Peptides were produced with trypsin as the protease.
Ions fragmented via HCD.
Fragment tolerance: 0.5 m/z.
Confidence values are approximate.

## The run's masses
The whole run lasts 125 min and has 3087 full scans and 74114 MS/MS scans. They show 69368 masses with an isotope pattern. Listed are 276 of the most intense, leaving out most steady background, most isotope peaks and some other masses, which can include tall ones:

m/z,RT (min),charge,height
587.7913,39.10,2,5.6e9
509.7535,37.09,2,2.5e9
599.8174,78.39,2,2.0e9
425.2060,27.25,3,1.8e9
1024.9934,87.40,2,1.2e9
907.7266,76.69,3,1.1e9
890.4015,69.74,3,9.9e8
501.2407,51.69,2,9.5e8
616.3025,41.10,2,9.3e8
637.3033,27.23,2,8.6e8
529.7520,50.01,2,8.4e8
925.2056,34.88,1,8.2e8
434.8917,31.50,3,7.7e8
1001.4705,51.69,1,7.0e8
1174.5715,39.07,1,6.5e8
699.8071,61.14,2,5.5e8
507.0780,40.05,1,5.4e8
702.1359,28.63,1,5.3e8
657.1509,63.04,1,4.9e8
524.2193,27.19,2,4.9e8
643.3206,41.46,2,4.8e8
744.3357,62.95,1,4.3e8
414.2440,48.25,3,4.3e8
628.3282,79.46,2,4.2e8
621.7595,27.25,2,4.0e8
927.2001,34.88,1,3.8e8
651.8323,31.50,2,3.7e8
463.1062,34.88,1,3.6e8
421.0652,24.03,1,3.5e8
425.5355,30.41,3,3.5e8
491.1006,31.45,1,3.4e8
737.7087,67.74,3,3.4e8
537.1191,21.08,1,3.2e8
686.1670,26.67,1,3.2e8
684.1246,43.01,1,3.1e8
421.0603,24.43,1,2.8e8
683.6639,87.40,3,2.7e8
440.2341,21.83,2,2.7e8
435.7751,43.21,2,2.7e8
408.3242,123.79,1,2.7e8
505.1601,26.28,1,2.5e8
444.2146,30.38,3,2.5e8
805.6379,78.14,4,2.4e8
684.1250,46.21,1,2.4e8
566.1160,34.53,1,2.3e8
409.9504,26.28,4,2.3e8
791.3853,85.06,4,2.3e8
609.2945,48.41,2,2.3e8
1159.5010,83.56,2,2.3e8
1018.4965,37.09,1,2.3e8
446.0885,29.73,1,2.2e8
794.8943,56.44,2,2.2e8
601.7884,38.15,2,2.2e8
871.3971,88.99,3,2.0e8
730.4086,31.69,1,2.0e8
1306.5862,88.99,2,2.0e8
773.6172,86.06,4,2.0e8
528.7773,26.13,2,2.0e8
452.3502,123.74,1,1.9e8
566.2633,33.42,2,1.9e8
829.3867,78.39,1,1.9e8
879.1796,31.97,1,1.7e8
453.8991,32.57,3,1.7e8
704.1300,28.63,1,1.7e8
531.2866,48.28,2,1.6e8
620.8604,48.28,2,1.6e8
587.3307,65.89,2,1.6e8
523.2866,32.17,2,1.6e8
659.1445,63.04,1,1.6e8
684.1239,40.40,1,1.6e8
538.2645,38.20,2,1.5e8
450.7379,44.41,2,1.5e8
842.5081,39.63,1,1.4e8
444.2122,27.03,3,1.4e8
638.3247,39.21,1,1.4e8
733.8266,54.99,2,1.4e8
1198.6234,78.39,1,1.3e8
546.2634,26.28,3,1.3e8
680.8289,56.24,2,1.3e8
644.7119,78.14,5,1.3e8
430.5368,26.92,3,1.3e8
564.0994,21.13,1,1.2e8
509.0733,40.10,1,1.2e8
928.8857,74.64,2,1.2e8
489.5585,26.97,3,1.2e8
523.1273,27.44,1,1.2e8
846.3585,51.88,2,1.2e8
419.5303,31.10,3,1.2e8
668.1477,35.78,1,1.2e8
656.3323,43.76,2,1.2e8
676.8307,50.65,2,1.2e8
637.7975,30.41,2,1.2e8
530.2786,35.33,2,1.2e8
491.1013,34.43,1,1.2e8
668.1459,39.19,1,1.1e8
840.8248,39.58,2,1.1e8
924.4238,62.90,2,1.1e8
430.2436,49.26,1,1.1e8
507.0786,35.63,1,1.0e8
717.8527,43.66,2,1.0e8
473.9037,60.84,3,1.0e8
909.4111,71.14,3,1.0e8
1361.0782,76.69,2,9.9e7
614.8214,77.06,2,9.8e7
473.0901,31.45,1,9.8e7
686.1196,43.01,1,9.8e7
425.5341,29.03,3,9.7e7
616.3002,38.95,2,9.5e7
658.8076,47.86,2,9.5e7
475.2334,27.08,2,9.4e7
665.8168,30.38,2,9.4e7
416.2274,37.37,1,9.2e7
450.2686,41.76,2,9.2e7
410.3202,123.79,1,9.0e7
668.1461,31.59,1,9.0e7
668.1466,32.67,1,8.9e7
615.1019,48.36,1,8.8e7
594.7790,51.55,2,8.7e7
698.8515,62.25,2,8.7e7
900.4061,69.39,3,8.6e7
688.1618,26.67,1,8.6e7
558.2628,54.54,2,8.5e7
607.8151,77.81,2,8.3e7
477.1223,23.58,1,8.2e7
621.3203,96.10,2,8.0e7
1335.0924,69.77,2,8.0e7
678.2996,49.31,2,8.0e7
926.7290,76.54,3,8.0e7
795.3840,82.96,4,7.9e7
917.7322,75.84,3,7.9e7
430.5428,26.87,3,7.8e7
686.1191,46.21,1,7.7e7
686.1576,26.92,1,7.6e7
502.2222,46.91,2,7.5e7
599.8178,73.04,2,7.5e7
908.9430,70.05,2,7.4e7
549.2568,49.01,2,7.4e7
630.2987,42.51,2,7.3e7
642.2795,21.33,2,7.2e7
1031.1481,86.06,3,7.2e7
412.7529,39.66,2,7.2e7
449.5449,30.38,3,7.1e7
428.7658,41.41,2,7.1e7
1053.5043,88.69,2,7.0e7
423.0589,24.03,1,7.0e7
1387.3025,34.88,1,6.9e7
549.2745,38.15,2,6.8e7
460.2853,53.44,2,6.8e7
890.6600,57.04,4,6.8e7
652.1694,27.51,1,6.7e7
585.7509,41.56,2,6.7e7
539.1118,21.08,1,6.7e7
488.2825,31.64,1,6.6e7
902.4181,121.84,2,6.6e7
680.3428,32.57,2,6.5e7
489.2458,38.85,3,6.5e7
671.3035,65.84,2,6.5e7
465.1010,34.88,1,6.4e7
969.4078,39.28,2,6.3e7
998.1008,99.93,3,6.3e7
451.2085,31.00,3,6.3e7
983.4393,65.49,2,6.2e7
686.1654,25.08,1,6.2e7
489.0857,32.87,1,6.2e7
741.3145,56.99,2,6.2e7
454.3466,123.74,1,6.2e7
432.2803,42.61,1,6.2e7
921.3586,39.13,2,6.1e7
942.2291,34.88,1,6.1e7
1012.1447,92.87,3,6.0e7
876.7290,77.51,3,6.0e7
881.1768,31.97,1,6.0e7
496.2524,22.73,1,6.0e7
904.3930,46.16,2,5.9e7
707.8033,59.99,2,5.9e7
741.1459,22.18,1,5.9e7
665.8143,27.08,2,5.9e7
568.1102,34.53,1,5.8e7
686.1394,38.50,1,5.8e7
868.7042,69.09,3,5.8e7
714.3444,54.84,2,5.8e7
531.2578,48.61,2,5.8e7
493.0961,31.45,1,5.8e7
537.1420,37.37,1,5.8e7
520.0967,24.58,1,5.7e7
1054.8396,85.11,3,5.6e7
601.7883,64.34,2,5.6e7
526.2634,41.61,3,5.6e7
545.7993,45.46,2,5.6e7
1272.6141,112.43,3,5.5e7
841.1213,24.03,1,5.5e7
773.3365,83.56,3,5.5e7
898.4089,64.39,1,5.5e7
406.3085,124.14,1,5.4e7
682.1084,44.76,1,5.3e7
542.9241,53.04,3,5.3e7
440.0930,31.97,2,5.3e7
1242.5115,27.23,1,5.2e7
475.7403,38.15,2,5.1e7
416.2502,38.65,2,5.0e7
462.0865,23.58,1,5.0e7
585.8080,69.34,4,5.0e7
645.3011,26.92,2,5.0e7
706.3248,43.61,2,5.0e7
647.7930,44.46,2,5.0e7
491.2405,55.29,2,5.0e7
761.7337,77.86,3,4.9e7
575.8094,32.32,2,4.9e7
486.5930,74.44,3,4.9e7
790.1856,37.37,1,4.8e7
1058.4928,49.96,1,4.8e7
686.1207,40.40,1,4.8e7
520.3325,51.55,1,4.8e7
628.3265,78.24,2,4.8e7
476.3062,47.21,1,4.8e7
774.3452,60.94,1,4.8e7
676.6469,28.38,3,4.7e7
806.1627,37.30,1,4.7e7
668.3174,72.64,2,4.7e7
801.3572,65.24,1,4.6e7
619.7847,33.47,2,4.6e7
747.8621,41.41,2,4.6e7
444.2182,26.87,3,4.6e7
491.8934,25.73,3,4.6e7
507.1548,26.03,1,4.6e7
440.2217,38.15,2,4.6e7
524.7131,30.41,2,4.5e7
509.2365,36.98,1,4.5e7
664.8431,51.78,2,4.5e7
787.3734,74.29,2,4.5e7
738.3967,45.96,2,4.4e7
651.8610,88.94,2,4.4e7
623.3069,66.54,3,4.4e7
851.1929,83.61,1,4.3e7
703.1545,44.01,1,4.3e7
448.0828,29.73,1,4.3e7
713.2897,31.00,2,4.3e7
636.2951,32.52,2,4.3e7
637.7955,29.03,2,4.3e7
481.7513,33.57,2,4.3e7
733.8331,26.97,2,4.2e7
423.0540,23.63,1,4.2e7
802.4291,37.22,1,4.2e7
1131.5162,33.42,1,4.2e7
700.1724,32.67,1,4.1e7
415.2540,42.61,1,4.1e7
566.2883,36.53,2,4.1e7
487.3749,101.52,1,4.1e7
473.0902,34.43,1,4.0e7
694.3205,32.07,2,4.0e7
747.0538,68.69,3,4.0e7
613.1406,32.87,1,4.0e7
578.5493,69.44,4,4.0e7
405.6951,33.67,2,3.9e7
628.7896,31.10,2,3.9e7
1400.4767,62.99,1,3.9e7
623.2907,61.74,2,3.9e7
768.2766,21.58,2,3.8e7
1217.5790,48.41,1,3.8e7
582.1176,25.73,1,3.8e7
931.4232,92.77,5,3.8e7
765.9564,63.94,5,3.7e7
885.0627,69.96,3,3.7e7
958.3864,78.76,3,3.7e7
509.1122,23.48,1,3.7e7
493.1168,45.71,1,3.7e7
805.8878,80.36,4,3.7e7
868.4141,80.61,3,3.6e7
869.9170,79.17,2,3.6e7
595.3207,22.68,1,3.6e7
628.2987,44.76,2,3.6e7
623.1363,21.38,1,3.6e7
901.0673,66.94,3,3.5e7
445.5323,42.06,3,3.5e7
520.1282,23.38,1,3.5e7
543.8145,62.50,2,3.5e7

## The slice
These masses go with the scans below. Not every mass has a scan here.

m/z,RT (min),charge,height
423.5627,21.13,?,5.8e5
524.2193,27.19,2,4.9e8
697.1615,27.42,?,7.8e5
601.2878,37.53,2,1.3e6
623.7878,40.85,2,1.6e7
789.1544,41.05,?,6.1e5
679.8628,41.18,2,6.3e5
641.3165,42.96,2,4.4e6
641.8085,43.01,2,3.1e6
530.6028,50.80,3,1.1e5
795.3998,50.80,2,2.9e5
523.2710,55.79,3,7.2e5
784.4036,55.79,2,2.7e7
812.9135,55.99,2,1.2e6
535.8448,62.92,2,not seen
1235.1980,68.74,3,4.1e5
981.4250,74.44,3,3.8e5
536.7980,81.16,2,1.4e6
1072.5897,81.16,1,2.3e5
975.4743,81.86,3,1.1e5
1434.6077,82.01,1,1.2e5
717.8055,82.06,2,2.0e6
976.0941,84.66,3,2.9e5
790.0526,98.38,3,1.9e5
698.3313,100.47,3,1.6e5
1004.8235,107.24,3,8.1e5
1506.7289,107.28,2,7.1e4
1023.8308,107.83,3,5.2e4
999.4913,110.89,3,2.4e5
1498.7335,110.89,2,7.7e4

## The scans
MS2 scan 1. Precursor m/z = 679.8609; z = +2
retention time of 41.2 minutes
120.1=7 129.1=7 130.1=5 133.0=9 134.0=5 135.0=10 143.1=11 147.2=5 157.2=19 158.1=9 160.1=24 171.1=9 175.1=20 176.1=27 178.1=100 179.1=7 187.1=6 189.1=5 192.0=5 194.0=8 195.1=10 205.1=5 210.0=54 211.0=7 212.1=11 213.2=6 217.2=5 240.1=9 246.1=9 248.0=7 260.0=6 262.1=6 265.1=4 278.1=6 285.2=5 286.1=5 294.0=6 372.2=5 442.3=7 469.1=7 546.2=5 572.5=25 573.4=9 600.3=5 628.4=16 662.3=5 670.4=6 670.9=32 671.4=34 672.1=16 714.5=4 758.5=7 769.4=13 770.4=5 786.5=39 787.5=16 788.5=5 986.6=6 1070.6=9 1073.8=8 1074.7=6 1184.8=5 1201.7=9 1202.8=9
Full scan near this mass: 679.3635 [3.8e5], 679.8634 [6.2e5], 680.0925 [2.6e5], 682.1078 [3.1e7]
ID: AQTNSNAAGKQLR
Estimated confidence: doubtful
Alternatives: none in contention
Labelled peaks: y1-18 = 157.2 | y1 = 175.1 | y7^2 = 372.2 | b7-17 = 670.4 | p-18^2 = 670.9 | b8 = 758.5 | b12 = 1184.8

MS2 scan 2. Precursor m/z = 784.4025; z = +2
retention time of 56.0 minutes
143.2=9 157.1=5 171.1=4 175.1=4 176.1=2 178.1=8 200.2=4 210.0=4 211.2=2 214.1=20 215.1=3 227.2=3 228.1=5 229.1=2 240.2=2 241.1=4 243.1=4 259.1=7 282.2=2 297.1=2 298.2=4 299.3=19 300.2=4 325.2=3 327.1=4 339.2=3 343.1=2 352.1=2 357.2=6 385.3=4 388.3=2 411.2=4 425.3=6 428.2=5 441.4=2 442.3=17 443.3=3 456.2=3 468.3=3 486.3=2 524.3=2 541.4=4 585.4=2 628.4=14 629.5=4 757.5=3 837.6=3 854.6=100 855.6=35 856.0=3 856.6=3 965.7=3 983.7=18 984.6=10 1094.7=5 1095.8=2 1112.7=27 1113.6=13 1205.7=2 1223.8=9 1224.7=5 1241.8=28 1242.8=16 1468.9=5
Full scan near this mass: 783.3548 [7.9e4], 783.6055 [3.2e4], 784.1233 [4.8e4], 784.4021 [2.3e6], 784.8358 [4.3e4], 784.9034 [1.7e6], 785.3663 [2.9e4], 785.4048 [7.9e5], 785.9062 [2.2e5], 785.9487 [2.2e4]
ID: VGGLEEEPESVGPLR
Estimated confidence: confident
Alternatives: none in contention
Labelled peaks: y1 = 175.1 | b3 = 214.1 | a4 = 299.3 | b4 = 327.1 | y3 = 385.3 | y4-17 = 425.3 | y4 = 442.3 | y4+i = 443.3 | b5 = 456.2 | y5 = 541.4 | b6 = 585.4 | y6 = 628.4 | y6+i = 629.5 | y7 = 757.5 | y8-17 = 837.6 | y8 = 854.6 | y8+i = 855.6 | y9-18 = 965.7 | y9 = 983.7 | y9+i = 984.6 | y10-18 = 1094.7 | y10-18+i = 1095.8 | y10 = 1112.7 | y10+i = 1113.6 | y11-18 = 1223.8 | y11 = 1241.8 | y11+i = 1242.8 | y14 = 1468.9

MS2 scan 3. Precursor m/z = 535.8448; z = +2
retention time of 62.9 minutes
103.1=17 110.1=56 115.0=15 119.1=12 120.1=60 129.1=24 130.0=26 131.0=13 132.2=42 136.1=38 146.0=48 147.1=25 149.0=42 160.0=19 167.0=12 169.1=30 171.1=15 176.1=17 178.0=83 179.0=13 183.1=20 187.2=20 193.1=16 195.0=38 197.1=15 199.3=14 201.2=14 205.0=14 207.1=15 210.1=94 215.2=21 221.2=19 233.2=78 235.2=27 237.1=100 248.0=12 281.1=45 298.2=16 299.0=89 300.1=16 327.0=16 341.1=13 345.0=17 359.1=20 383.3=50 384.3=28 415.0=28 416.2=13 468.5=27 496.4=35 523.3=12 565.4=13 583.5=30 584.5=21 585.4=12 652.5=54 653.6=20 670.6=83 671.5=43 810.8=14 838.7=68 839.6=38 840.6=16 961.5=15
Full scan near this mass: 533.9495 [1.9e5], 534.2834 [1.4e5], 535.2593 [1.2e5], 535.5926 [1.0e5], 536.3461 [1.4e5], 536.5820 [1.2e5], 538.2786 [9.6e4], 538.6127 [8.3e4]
ID: TVVTPVILTK
Estimated confidence: tentative
Alternatives: ESKALLLLAL (doubtful)
More than one peptide fits the precursor and some of the fragments.
Labelled peaks for the first candidate: y1-18 = 129.1 | y1-17 = 130.0 | b2-18 = 183.1 | b2 = 201.2 | y2 = 248.0 | b4-18 = 383.3 | y6 = 670.6 | y6+i = 671.5

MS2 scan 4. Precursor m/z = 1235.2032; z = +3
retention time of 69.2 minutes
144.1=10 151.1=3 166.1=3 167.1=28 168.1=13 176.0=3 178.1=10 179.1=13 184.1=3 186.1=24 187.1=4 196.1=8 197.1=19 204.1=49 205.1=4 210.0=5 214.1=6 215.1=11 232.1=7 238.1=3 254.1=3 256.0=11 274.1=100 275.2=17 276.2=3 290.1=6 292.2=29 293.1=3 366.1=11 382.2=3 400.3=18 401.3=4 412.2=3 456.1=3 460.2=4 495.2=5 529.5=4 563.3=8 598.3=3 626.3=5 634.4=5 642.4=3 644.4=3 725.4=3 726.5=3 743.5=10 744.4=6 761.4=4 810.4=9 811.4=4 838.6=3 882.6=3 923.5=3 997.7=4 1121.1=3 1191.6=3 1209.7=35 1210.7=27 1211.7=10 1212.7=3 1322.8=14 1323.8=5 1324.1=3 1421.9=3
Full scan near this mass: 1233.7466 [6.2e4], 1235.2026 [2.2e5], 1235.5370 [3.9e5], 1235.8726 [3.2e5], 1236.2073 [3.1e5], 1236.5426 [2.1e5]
ID: no confident match

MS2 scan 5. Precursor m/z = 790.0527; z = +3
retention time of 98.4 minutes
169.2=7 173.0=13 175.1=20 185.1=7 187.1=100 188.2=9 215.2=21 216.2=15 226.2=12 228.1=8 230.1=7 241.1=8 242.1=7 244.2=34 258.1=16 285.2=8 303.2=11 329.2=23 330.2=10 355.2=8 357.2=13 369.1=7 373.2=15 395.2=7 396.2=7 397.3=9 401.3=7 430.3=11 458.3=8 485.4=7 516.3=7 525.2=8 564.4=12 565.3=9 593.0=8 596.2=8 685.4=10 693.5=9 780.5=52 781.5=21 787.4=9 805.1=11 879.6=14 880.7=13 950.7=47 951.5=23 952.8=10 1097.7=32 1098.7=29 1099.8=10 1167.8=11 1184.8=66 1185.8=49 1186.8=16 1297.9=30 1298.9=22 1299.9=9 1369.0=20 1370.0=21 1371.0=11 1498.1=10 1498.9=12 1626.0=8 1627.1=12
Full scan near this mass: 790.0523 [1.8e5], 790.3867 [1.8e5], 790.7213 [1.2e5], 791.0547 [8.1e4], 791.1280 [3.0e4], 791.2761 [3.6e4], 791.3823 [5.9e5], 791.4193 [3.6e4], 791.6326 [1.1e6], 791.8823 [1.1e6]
ID: DVNEEGVQEALSFAVSEFNKR
Estimated confidence: confident
Alternatives: none in contention
Labelled peaks: y1 = 175.1 | a2 = 187.1 | b2 = 215.2 | y2 = 303.2 | b3 = 329.2 | a4 = 430.3 | b4 = 458.3 | y4 = 564.4 | y5 = 693.5 | y6 = 780.5 | y6+i = 781.5 | y7 = 879.6 | y8 = 950.7 | y8+i = 951.5 | y9 = 1097.7 | y9+i = 1098.7 | y10 or b11 = 1184.8 | y11 = 1297.9 | y11+i = 1298.9 | y12 = 1369.0 | y12+i = 1370.0 | y13 = 1498.1 | y14 = 1626.0

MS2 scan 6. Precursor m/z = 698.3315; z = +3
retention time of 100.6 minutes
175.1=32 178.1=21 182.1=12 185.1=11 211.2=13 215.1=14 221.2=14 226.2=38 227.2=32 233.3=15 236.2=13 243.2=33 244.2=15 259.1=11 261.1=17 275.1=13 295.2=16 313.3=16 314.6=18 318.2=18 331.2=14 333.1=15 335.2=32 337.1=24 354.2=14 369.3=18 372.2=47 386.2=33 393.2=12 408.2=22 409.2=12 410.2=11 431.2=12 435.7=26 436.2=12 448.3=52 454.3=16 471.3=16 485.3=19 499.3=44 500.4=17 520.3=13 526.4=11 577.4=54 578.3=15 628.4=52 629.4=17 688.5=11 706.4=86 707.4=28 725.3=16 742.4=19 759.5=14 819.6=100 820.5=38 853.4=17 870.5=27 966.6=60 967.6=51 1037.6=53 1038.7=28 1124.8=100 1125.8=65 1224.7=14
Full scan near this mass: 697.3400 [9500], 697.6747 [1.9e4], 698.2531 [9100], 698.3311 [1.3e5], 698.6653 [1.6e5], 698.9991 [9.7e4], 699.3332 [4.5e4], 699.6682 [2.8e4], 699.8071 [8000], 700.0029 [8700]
ID: PAGC(cam)LENQVSAFLEEIC(cam)R
Estimated confidence: confident
Alternatives: none in contention
Labelled peaks: y1 = 175.1 | b3 = 226.2 | y2 = 335.2 | b4 = 386.2 | y3 = 448.3 | a5 = 471.3 | b9^2 = 485.3 | b5 = 499.3 | b5+i = 500.4 | y4 = 577.4 | y4+i = 578.3 | b6 = 628.4 | b6+i = 629.4 | y5 = 706.4 | y5+i = 707.4 | b7 = 742.4 | y6 = 819.6 | y6+i = 820.5 | b8-17 = 853.4 | b8 = 870.5 | y7 = 966.6 | y8 = 1037.6 | y8+i = 1038.7 | y9 = 1124.8 | y9+i = 1125.8

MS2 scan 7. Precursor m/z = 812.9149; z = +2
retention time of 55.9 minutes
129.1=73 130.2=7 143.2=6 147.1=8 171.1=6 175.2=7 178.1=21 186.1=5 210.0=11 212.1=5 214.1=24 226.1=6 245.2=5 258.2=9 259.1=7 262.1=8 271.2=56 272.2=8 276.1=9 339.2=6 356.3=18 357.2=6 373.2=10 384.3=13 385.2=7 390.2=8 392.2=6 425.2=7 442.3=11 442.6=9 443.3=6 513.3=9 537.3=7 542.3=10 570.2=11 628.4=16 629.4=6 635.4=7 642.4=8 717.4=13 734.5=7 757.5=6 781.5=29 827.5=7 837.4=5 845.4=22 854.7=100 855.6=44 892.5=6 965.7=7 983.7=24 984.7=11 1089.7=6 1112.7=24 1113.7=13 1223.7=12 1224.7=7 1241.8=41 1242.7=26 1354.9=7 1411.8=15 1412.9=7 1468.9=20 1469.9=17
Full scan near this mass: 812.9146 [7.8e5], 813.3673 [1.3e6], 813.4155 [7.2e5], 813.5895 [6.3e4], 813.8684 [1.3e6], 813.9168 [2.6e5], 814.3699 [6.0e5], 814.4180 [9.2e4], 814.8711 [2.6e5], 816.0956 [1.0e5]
Against scan 2, the neutral mass is about 57.02 Da heavier. The peaks in common include that scan's y4, y6, y7, y8, y9, y10, y11 and y14. Shifted by that mass: scan 2's b3 to 271.2, b4 to 384.3, b5 to 513.3, b6 to 642.4.
ID: (cam)-VGGLEEEPESVGPLR
Estimated confidence: fairly confident
Alternatives: none in contention
Labelled peaks: a1 = 129.1 | y1 = 175.2 | a2 = 186.1 | b2 = 214.1 | b3 = 271.2 | a4 = 356.3 | b4 = 384.3 | y4-17 = 425.2 | y4 = 442.3 | b5 = 513.3 | y6 = 628.4 | y6+i = 629.4 | b6 = 642.4 | y7 = 757.5 | y8 = 854.7 | y8+i = 855.6 | y9-18 = 965.7 | y9 = 983.7 | y9+i = 984.7 | y10 = 1112.7 | y10+i = 1113.7 | y11-18 = 1223.7 | y11 = 1241.8 | y11+i = 1242.7 | y12 = 1354.9 | y13 = 1411.8 | y13+i = 1412.9 | y14 = 1468.9 | y14+i = 1469.9

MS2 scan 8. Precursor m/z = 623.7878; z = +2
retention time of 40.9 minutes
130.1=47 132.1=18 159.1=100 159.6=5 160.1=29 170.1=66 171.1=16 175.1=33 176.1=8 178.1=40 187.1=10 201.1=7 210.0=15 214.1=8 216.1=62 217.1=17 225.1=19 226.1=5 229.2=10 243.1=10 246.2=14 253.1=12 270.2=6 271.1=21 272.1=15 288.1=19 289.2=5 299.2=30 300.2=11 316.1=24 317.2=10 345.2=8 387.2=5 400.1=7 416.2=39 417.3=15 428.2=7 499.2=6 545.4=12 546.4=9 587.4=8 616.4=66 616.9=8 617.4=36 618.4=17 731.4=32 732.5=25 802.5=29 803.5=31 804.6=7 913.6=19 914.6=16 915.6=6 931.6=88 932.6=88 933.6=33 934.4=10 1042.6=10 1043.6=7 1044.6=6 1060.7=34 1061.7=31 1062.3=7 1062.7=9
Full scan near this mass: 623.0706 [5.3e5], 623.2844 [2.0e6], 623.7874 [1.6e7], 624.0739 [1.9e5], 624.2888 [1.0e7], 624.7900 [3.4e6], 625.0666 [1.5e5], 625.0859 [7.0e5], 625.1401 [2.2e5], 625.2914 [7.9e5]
ID: WEEADAEAVAR
Estimated confidence: confident
Alternatives: none in contention
Labelled peaks: y1 = 175.1 | y2-17 = 229.2 | y2 = 246.2 | a2 = 288.1 | b2 = 316.1 | y3 = 345.2 | y4 = 416.2 | b3-17 = 428.2 | b4-17 = 499.2 | y5 = 545.4 | y6 = 616.4 | y7 = 731.4 | y8 = 802.5 | y9 = 931.6 | y10-18 = 1042.6 | y10 = 1060.7

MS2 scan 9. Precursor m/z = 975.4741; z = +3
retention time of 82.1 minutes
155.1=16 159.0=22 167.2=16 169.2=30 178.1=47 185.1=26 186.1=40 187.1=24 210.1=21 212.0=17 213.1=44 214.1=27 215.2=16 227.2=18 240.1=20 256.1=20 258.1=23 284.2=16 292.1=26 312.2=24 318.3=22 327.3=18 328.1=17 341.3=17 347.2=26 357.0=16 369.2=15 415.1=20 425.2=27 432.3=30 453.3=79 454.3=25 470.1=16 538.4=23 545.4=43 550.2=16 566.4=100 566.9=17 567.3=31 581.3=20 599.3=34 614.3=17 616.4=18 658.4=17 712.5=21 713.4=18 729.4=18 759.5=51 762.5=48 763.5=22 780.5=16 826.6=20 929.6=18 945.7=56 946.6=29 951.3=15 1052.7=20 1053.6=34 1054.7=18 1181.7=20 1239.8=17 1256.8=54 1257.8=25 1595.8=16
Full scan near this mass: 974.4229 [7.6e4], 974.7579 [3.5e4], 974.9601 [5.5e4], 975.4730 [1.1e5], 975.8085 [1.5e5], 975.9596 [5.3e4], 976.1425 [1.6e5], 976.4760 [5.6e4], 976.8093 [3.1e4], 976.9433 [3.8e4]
ID: VSEHIPVYQQEDDQPDVWTLLNGNK
Estimated confidence: confident
Alternatives: none in contention
Labelled peaks: b2-18 = 169.2 | b4^2 = 227.2 | y3 = 318.3 | a4 = 425.2 | y4 = 432.3 | b4 = 453.3 | b4+i = 454.3 | a5 = 538.4 | y5 = 545.4 | b5 = 566.4 | y6 = 658.4 | y7 = 759.5 | b7 = 762.5 | b7+i = 763.5 | y8 = 945.7 | y8+i = 946.6 | b9 = 1053.6 | b9+i = 1054.7 | b10 = 1181.7 | y11-17 = 1239.8 | y11 = 1256.8 | y11+i = 1257.8

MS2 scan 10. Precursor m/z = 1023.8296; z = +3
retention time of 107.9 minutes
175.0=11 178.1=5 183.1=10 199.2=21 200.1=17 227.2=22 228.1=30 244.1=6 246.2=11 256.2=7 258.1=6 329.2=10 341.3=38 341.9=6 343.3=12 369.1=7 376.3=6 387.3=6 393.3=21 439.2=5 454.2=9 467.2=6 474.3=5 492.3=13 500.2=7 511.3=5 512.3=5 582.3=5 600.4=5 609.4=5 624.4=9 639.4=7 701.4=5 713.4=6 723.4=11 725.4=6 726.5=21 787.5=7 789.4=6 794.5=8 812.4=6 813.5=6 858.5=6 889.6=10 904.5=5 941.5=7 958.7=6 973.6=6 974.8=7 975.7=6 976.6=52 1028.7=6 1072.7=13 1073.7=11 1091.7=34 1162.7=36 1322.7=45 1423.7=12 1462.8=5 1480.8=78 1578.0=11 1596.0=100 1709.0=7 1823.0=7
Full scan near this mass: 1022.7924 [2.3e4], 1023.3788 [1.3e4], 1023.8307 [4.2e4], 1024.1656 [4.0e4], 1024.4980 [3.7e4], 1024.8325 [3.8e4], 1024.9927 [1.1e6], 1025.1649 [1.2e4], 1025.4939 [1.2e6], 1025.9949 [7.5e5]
ID: (cam)-LLGGLM(ox)EADVNEEGVQEALSFAVSEFNK
Estimated confidence: doubtful
Alternatives: none in contention
Labelled peaks: y2-17 = 244.1 | b3 = 341.3 | b5 = 511.3 | y5 = 624.4 | y6 = 723.4 | b7 = 787.5 | y7 = 794.5 | y15^2 = 813.5 | b8 = 858.5 | y8 = 941.5 | b9 = 973.6 | y9 = 1028.7 | b10 = 1072.7 | b25-18^2 = 1322.7

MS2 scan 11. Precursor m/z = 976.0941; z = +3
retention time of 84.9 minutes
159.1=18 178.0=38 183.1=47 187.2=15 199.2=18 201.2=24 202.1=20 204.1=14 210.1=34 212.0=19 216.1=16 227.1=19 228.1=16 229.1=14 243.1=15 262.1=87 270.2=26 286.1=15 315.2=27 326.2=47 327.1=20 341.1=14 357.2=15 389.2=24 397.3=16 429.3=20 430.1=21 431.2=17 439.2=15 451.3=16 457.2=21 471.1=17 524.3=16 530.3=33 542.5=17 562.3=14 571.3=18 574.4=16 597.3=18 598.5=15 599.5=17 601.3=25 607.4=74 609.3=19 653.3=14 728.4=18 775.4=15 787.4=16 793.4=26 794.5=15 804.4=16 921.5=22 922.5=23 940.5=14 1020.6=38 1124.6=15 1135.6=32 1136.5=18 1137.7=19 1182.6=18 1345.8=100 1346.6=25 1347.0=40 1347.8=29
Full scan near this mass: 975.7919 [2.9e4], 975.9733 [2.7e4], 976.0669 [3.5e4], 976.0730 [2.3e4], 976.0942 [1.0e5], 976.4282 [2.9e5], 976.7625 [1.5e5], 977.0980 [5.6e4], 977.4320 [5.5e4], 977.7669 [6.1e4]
ID: TNTNVNC(cam)PIEC(cam)FMPLDVQADTEDSR
Estimated confidence: fairly confident
Alternatives: none in contention
Labelled peaks: b2-17 = 199.2 | b2 = 216.1 | y2 = 262.1 | y7^2 = 397.3 | b5 = 530.3 | y5 = 607.4 | y7-18 = 775.4 | b7-17 = 787.4 | y7 = 793.4 | y7+i = 794.5 | b7 = 804.4 | y8 = 921.5 | y9 = 1020.6 | y10 = 1135.6 | y10+i = 1136.5 | y12 = 1345.8

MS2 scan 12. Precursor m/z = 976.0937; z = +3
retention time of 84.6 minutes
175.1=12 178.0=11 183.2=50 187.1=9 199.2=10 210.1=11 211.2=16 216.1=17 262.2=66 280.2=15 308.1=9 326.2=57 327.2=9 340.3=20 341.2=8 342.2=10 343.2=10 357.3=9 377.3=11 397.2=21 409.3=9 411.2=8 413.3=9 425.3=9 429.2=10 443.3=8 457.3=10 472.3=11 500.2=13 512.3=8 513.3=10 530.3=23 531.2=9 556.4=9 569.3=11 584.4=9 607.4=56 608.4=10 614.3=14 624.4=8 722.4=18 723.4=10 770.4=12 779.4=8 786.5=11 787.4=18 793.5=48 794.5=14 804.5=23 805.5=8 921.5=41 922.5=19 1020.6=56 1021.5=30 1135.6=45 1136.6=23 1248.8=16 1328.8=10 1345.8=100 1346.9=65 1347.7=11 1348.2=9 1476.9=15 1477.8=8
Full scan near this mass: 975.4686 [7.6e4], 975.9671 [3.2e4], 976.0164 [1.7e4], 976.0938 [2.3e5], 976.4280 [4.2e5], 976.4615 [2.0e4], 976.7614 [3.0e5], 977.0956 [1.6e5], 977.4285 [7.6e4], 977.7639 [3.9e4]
The same precursor as scan 11 and at about the same time. Recurring here: that scan's y2, y5, y7, y7^2, y8, y9, y10 and y12.
ID: TNTNVNC(cam)PIEC(cam)FMPLDVQADTEDSR
Estimated confidence: confident
Alternatives: none in contention
Labelled peaks: y1 = 175.1 | b2-17 = 199.2 | y2 = 262.2 | y3 = 377.3 | y7^2 = 397.2 | b4-18 = 413.3 | b5-18 = 512.3 | b5-17 = 513.3 | b5 = 530.3 | b5+i = 531.2 | y5 = 607.4 | y5+i = 608.4 | y6 = 722.4 | y6+i = 723.4 | b7-18 = 786.5 | b7-17 = 787.4 | y7 = 793.5 | y7+i = 794.5 | b7 = 804.5 | b7+i = 805.5 | y8 = 921.5 | y8+i = 922.5 | y9 = 1020.6 | y9+i = 1021.5 | y10 = 1135.6 | y10+i = 1136.6 | y11 or y21^2 = 1248.8 | y12 = 1345.8 | y12+i = 1346.9 | y13 = 1476.9 | y13+i = 1477.8

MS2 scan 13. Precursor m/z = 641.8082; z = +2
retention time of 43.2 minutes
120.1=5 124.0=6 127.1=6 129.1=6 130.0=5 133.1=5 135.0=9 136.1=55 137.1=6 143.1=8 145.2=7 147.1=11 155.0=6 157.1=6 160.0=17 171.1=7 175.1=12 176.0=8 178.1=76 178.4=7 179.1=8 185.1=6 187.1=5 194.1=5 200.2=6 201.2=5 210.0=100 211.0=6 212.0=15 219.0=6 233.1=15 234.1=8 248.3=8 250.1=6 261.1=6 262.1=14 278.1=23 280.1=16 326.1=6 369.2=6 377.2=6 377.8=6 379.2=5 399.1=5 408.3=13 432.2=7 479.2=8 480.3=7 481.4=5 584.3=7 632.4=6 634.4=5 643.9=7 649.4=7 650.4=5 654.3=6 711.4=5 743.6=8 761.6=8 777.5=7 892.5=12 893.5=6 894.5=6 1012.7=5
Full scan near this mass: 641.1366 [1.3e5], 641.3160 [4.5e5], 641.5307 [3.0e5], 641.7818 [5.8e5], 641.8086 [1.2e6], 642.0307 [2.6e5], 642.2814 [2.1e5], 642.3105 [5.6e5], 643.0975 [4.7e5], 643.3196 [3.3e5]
ID: YNLN(deam)GAGIAC(cam)TK
Estimated confidence: confident
Alternatives: none in contention
Labelled peaks: y1-18 = 129.1 | y1 = 147.1 | y2 = 248.3 | a2 = 250.1 | b2-17 = 261.1 | b2 = 278.1 | y3 = 408.3 | y4 = 479.2 | y6-17 = 632.4 | b6 = 634.4 | y6 = 649.4 | y8 = 777.5 | y9 = 892.5 | y9+i = 893.5

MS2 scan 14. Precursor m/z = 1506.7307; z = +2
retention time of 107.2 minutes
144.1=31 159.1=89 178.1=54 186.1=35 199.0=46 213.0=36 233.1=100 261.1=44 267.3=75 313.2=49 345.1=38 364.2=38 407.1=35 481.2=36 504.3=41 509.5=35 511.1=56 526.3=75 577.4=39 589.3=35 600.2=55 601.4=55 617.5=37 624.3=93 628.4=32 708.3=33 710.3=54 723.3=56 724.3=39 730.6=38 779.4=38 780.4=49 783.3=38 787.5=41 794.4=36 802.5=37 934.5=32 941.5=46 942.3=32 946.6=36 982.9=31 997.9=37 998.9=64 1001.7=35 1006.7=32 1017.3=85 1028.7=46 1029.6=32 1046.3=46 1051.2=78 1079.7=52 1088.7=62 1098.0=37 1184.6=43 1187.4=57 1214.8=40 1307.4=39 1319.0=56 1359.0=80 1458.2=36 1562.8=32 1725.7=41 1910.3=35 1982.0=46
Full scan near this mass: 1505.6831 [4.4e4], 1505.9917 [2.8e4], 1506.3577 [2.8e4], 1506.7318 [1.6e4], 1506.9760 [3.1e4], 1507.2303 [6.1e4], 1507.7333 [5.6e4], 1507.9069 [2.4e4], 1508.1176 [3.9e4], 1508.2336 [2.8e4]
ID: LLGGLM(ox)EADVNEEGVQEALSFAVSEFNK
Estimated confidence: fairly confident
Alternatives: none in contention
Labelled peaks: y2 = 261.1 | b6 = 601.4 | y5 = 624.3 | y6 = 723.3 | y7 = 794.4 | y8 = 941.5 | y9 = 1028.7 | y9+i = 1029.6

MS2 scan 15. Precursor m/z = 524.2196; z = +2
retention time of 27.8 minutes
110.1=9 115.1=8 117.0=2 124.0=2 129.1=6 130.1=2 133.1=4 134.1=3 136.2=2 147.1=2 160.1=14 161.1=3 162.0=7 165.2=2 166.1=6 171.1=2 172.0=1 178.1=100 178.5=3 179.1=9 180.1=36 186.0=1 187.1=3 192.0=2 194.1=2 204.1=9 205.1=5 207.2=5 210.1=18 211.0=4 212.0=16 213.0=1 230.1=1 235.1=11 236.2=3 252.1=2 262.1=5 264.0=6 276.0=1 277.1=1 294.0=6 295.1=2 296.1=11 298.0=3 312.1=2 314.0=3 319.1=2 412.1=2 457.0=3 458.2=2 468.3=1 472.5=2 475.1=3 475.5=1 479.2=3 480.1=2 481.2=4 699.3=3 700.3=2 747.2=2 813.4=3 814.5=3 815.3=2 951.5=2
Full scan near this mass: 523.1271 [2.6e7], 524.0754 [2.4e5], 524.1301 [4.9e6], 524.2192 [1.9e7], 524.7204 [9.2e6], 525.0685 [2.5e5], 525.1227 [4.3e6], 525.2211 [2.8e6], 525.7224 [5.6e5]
ID: PHNGYC(cam)DGK
Estimated confidence: fairly confident
Alternatives: none in contention
Labelled peaks: H immonium = 110.1 | y1-18 = 129.1 | Y immonium = 136.2 | y1 = 147.1 | y2-17 = 187.1 | y2 = 204.1 | a2 = 207.2 | b2 = 235.1 | y3 = 319.1 | y4 = 479.2 | y6 = 699.3 | y6+i = 700.3 | y7 = 813.4

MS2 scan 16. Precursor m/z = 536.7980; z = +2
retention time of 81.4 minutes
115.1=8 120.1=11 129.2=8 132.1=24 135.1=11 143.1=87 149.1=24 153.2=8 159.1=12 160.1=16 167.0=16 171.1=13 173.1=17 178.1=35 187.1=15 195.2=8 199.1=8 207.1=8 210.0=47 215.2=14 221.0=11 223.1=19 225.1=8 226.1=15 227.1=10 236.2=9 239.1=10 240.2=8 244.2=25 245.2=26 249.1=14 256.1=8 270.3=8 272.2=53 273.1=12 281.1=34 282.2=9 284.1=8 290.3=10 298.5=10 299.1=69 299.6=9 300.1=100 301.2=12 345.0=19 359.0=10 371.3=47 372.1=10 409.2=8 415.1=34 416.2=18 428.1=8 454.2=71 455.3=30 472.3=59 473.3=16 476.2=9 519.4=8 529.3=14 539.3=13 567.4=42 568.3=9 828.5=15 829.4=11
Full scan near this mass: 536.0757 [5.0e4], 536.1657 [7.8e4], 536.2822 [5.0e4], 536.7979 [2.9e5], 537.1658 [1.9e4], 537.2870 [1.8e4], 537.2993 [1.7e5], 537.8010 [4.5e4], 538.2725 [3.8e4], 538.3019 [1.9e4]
ID: (cam)-LEATINELI
Estimated confidence: fairly confident
Alternatives: none in contention
Labelled peaks: y1-17 = 115.1 | y1 = 132.1 | a1 = 143.1 | b1 = 171.1 | y2 = 245.2 | a2 = 272.2 | b2 = 300.1 | b3 = 371.3 | b3+i = 372.1 | b4-18 = 454.2 | b4-18+i = 455.3 | b4 = 472.3 | b4+i = 473.3 | b5-18 = 567.4 | b5-18+i = 568.3 | b7 = 828.5

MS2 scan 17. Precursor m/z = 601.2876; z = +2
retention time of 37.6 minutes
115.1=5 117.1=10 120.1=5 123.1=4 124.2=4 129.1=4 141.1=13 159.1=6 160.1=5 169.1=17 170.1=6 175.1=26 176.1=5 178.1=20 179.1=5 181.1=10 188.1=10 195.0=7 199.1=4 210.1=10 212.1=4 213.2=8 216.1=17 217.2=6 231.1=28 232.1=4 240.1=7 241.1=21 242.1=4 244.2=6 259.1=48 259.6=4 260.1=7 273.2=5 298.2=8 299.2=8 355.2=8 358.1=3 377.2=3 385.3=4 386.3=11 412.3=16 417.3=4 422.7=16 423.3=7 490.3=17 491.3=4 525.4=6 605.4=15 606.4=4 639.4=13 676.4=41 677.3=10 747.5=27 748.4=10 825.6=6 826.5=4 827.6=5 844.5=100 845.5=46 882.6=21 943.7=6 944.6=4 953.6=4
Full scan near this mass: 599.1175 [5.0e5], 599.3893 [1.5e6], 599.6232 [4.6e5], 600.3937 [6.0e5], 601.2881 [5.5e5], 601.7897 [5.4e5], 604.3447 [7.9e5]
ID: EEVPAADLSDR
Estimated confidence: confident
Alternatives: none in contention
Labelled peaks: y1 = 175.1 | a2 = 231.1 | b2-18 = 241.1 | b2 = 259.1 | y2-17 = 273.2 | b3 = 358.1 | y3 = 377.2 | y8^2 = 422.7 | y4 = 490.3 | y4+i = 491.3 | y5 = 605.4 | y5+i = 606.4 | y6 = 676.4 | y6+i = 677.3 | y7 = 747.5 | y7+i = 748.4 | y8 = 844.5 | y8+i = 845.5 | y9 = 943.7 | y9+i = 944.6

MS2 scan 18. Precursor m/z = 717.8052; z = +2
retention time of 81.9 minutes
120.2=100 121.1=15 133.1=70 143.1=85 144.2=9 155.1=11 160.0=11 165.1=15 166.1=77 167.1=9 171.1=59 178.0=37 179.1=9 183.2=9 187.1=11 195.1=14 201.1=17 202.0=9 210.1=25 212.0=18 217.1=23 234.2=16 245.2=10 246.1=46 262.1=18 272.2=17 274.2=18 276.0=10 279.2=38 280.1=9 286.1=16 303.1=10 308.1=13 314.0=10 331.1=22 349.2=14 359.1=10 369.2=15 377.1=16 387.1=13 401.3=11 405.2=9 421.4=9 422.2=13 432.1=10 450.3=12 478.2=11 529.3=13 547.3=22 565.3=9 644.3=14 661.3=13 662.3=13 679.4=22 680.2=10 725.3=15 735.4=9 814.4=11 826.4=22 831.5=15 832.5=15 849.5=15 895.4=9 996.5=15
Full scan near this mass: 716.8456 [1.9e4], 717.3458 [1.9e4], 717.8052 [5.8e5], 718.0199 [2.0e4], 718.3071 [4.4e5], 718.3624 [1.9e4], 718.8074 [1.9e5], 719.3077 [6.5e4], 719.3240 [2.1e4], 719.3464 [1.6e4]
ID: AVTDC(cam)TSNFC(cam)LF
Estimated confidence: confident
Alternatives: none in contention
Labelled peaks: F immonium = 120.2 | a2 = 143.1 | y1 = 166.1 | b2 = 171.1 | b3 = 272.2 | y2 = 279.2 | a4 = 359.1 | b4-18 = 369.2 | b4 = 387.1 | b5-18 = 529.3 | b5 = 547.3 | b7 = 735.4 | b8 = 849.5 | b9 = 996.5

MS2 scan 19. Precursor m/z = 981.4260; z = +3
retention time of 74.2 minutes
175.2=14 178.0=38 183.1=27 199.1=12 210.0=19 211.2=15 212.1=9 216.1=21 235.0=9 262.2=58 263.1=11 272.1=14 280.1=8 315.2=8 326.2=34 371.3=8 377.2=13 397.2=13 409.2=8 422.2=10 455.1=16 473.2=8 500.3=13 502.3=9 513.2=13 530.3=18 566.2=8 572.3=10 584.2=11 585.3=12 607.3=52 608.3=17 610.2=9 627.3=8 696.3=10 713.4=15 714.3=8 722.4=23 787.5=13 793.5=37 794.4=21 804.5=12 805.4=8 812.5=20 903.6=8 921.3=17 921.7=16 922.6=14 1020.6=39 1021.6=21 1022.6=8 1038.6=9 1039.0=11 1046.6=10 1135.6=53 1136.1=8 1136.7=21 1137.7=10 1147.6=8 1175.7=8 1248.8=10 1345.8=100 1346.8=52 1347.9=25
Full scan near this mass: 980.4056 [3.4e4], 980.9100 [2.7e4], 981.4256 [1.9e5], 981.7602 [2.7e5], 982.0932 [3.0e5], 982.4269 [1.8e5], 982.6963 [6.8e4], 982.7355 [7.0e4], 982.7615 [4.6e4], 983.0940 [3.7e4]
Compared with scan 11, this peptide measures about 16.00 Da heavier. Shared peaks include that scan's b7, y2, y5, y7, y8, y9, y10 and y12.
ID: TNTNVNC(cam)PIEC(cam)FM(ox)PLDVQADTEDSR
Estimated confidence: confident
Alternatives: none in contention
Labelled peaks: y1 = 175.2 | b2-17 = 199.1 | b2 = 216.1 | y2 = 262.2 | y3 = 377.2 | b5 = 530.3 | y5 = 607.3 | y5+i = 608.3 | b6-17 = 627.3 | y6 = 722.4 | b7-17 = 787.5 | y7 = 793.5 | y7+i = 794.4 | b7 = 804.5 | b7+i = 805.4 | y8-18 = 903.6 | y8 = 921.3 | y9 = 1020.6 | y10 = 1135.6 | y11 = 1248.8 | y12 = 1345.8 | y12+i = 1346.8

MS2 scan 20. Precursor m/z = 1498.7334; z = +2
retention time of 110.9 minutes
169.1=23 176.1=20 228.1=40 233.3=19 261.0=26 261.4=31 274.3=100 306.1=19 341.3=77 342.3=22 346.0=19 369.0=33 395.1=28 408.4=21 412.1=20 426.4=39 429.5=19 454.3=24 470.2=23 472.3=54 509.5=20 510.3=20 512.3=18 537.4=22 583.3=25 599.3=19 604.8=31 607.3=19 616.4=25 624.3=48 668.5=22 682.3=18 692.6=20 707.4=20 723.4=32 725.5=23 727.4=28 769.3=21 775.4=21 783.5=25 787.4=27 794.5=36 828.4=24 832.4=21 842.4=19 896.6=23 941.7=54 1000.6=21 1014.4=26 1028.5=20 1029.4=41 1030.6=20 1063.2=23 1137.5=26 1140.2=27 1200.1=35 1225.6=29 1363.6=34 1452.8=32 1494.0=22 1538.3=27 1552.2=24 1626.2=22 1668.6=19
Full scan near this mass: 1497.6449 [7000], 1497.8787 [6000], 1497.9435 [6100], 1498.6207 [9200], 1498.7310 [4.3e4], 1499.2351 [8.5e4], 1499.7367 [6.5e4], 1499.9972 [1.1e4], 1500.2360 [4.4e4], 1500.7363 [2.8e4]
Against scan 14, the neutral mass is about 15.99 Da lighter. The peaks in common include scan 14's y2, y5, y6, y7, y8 and y9.
ID: LLGGLMEADVNEEGVQEALSFAVSEFNK
Estimated confidence: fairly confident
Alternatives: none in contention
Labelled peaks: y2 = 261.4 | b4 = 341.3 | y3 = 408.4 | a5 = 426.4 | b5 = 454.3 | y4 = 537.4 | y5-17 = 607.3 | y5 = 624.3 | y6 = 723.4 | y7 = 794.5 | y8 = 941.7 | y9 = 1028.5 | b12-17 = 1225.6

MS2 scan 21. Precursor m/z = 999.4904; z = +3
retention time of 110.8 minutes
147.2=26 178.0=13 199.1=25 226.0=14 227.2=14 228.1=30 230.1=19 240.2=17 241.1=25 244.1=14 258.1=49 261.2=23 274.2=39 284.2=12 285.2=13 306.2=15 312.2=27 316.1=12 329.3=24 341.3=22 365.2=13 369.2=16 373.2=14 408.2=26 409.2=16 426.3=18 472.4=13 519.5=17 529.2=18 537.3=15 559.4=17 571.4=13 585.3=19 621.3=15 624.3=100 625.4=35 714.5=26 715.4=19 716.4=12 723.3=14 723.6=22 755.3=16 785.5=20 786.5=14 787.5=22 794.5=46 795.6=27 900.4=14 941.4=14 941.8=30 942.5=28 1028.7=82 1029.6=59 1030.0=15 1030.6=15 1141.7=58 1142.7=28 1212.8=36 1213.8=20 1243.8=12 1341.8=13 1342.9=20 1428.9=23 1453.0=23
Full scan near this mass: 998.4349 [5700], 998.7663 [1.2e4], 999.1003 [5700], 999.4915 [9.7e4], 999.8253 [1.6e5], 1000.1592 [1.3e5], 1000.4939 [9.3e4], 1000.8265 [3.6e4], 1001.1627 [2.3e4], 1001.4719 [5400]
Same neutral mass as scan 20, at another charge and at about the same time. The peaks in common include scan 20's y2, y3, y4, y5, y6, y7, y8 and y9.
ID: LLGGLMEADVNEEGVQEALSFAVSEFNK
Estimated confidence: confident
Alternatives: none in contention
Labelled peaks: y1 = 147.2 | b2 = 227.2 | y2 = 261.2 | b3 = 284.2 | b4 = 341.3 | y3 = 408.2 | y4-18 = 519.5 | y4 = 537.3 | y10^2 = 571.4 | b6 = 585.3 | y5 = 624.3 | y5+i = 625.4 | b7 = 714.5 | y6 = 723.6 | b8 = 785.5 | y7 = 794.5 | y7+i = 795.6 | b9 = 900.4 | y8 = 941.8 | y9 = 1028.7 | y9+i = 1029.6 | y10 = 1141.7 | y10+i = 1142.7 | y11 = 1212.8 | y11+i = 1213.8 | y12 = 1341.8 | b14 = 1428.9

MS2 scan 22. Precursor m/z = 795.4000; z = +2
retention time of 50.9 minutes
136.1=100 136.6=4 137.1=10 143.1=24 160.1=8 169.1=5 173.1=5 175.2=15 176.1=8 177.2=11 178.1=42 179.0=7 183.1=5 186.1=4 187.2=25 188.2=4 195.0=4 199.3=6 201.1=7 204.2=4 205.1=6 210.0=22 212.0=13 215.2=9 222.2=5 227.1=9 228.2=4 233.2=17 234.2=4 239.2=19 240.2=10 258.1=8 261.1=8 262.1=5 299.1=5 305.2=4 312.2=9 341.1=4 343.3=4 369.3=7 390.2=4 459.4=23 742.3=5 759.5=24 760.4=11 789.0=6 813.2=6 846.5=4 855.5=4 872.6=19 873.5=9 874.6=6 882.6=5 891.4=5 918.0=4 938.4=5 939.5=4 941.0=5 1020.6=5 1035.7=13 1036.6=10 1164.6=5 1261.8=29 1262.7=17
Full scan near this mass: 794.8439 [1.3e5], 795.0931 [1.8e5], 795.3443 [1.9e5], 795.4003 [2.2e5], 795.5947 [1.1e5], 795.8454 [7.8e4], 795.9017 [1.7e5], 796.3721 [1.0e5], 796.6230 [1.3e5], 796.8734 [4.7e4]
ID: TLNPEYLGQDGVQR
Estimated confidence: confident
Alternatives: none in contention
Labelled peaks: Y immonium = 136.1 | y1 = 175.2 | a2 = 187.2 | b2 = 215.2 | b3-17 = 312.2 | y4 = 459.4 | y7 = 759.5 | y7+i = 760.4 | y8-17 = 855.5 | y8 = 872.6 | y8+i = 873.5 | y9 = 1035.7 | y9+i = 1036.6 | y10 = 1164.6 | y11 = 1261.8 | y11+i = 1262.7

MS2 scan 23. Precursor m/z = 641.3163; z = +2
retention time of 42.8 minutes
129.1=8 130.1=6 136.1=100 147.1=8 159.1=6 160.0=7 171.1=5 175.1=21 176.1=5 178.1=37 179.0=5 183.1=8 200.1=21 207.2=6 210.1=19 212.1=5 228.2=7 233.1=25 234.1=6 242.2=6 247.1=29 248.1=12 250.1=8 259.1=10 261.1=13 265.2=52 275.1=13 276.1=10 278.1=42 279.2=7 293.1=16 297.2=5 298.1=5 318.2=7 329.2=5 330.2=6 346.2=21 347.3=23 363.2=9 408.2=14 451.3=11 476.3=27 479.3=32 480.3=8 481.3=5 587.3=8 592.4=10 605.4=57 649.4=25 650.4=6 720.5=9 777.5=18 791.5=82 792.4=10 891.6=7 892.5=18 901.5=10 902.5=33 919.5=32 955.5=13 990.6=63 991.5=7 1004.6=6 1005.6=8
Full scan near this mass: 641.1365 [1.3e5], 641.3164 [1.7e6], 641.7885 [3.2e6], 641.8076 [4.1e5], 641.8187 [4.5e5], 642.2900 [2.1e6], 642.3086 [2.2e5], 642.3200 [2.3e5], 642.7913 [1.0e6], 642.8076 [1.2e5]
Relative to scan 13, the neutral mass is about 0.98 Da lighter. Recurring here: that scan's b2, y1, y3, y4, y6 and y8.
ID: YNLNGAGIAC(cam)TK
Estimated confidence: confident
Alternatives: none in contention
Labelled peaks: y1-18 = 129.1 | y1 = 147.1 | a2 = 250.1 | b2-17 = 261.1 | b2 = 278.1 | a3 = 363.2 | y3 = 408.2 | y4 = 479.3 | y4+i = 480.3 | y5 = 592.4 | y6 = 649.4 | y6+i = 650.4 | y7 = 720.5 | y8 = 777.5 | y9 = 891.6 | y10 = 1004.6

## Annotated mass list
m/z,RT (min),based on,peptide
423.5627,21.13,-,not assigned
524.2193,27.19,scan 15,PHNGYC(cam)DGK
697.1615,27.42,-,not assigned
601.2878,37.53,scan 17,EEVPAADLSDR
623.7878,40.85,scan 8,WEEADAEAVAR
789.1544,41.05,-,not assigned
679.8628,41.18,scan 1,AQTNSNAAGKQLR (only a guess)
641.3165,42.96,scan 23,YNLNGAGIAC(cam)TK
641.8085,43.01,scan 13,YNLN(deam)GAGIAC(cam)TK
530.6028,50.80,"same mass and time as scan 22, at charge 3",TLNPEYLGQDGVQR
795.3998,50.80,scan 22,TLNPEYLGQDGVQR
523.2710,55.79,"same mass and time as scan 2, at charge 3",VGGLEEEPESVGPLR
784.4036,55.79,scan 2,VGGLEEEPESVGPLR
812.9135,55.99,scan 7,(cam)-VGGLEEEPESVGPLR
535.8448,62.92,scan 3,TVVTPVILTK (only a guess)
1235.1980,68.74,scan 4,not assigned
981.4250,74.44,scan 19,TNTNVNC(cam)PIEC(cam)FM(ox)PLDVQADTEDSR
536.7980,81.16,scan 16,(cam)-LEATINELI
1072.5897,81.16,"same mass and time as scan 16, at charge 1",(cam)-LEATINELI
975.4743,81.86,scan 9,VSEHIPVYQQEDDQPDVWTLLNGNK
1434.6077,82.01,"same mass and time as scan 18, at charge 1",AVTDC(cam)TSNFC(cam)LF
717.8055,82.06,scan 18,AVTDC(cam)TSNFC(cam)LF
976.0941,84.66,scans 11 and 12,TNTNVNC(cam)PIEC(cam)FMPLDVQADTEDSR
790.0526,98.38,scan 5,DVNEEGVQEALSFAVSEFNKR
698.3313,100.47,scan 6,PAGC(cam)LENQVSAFLEEIC(cam)R
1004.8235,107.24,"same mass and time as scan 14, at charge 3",LLGGLM(ox)EADVNEEGVQEALSFAVSEFNK
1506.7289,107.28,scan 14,LLGGLM(ox)EADVNEEGVQEALSFAVSEFNK
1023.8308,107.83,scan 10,(cam)-LLGGLM(ox)EADVNEEGVQEALSFAVSEFNK (only a guess)
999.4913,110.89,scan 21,LLGGLMEADVNEEGVQEALSFAVSEFNK
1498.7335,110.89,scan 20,LLGGLMEADVNEEGVQEALSFAVSEFNK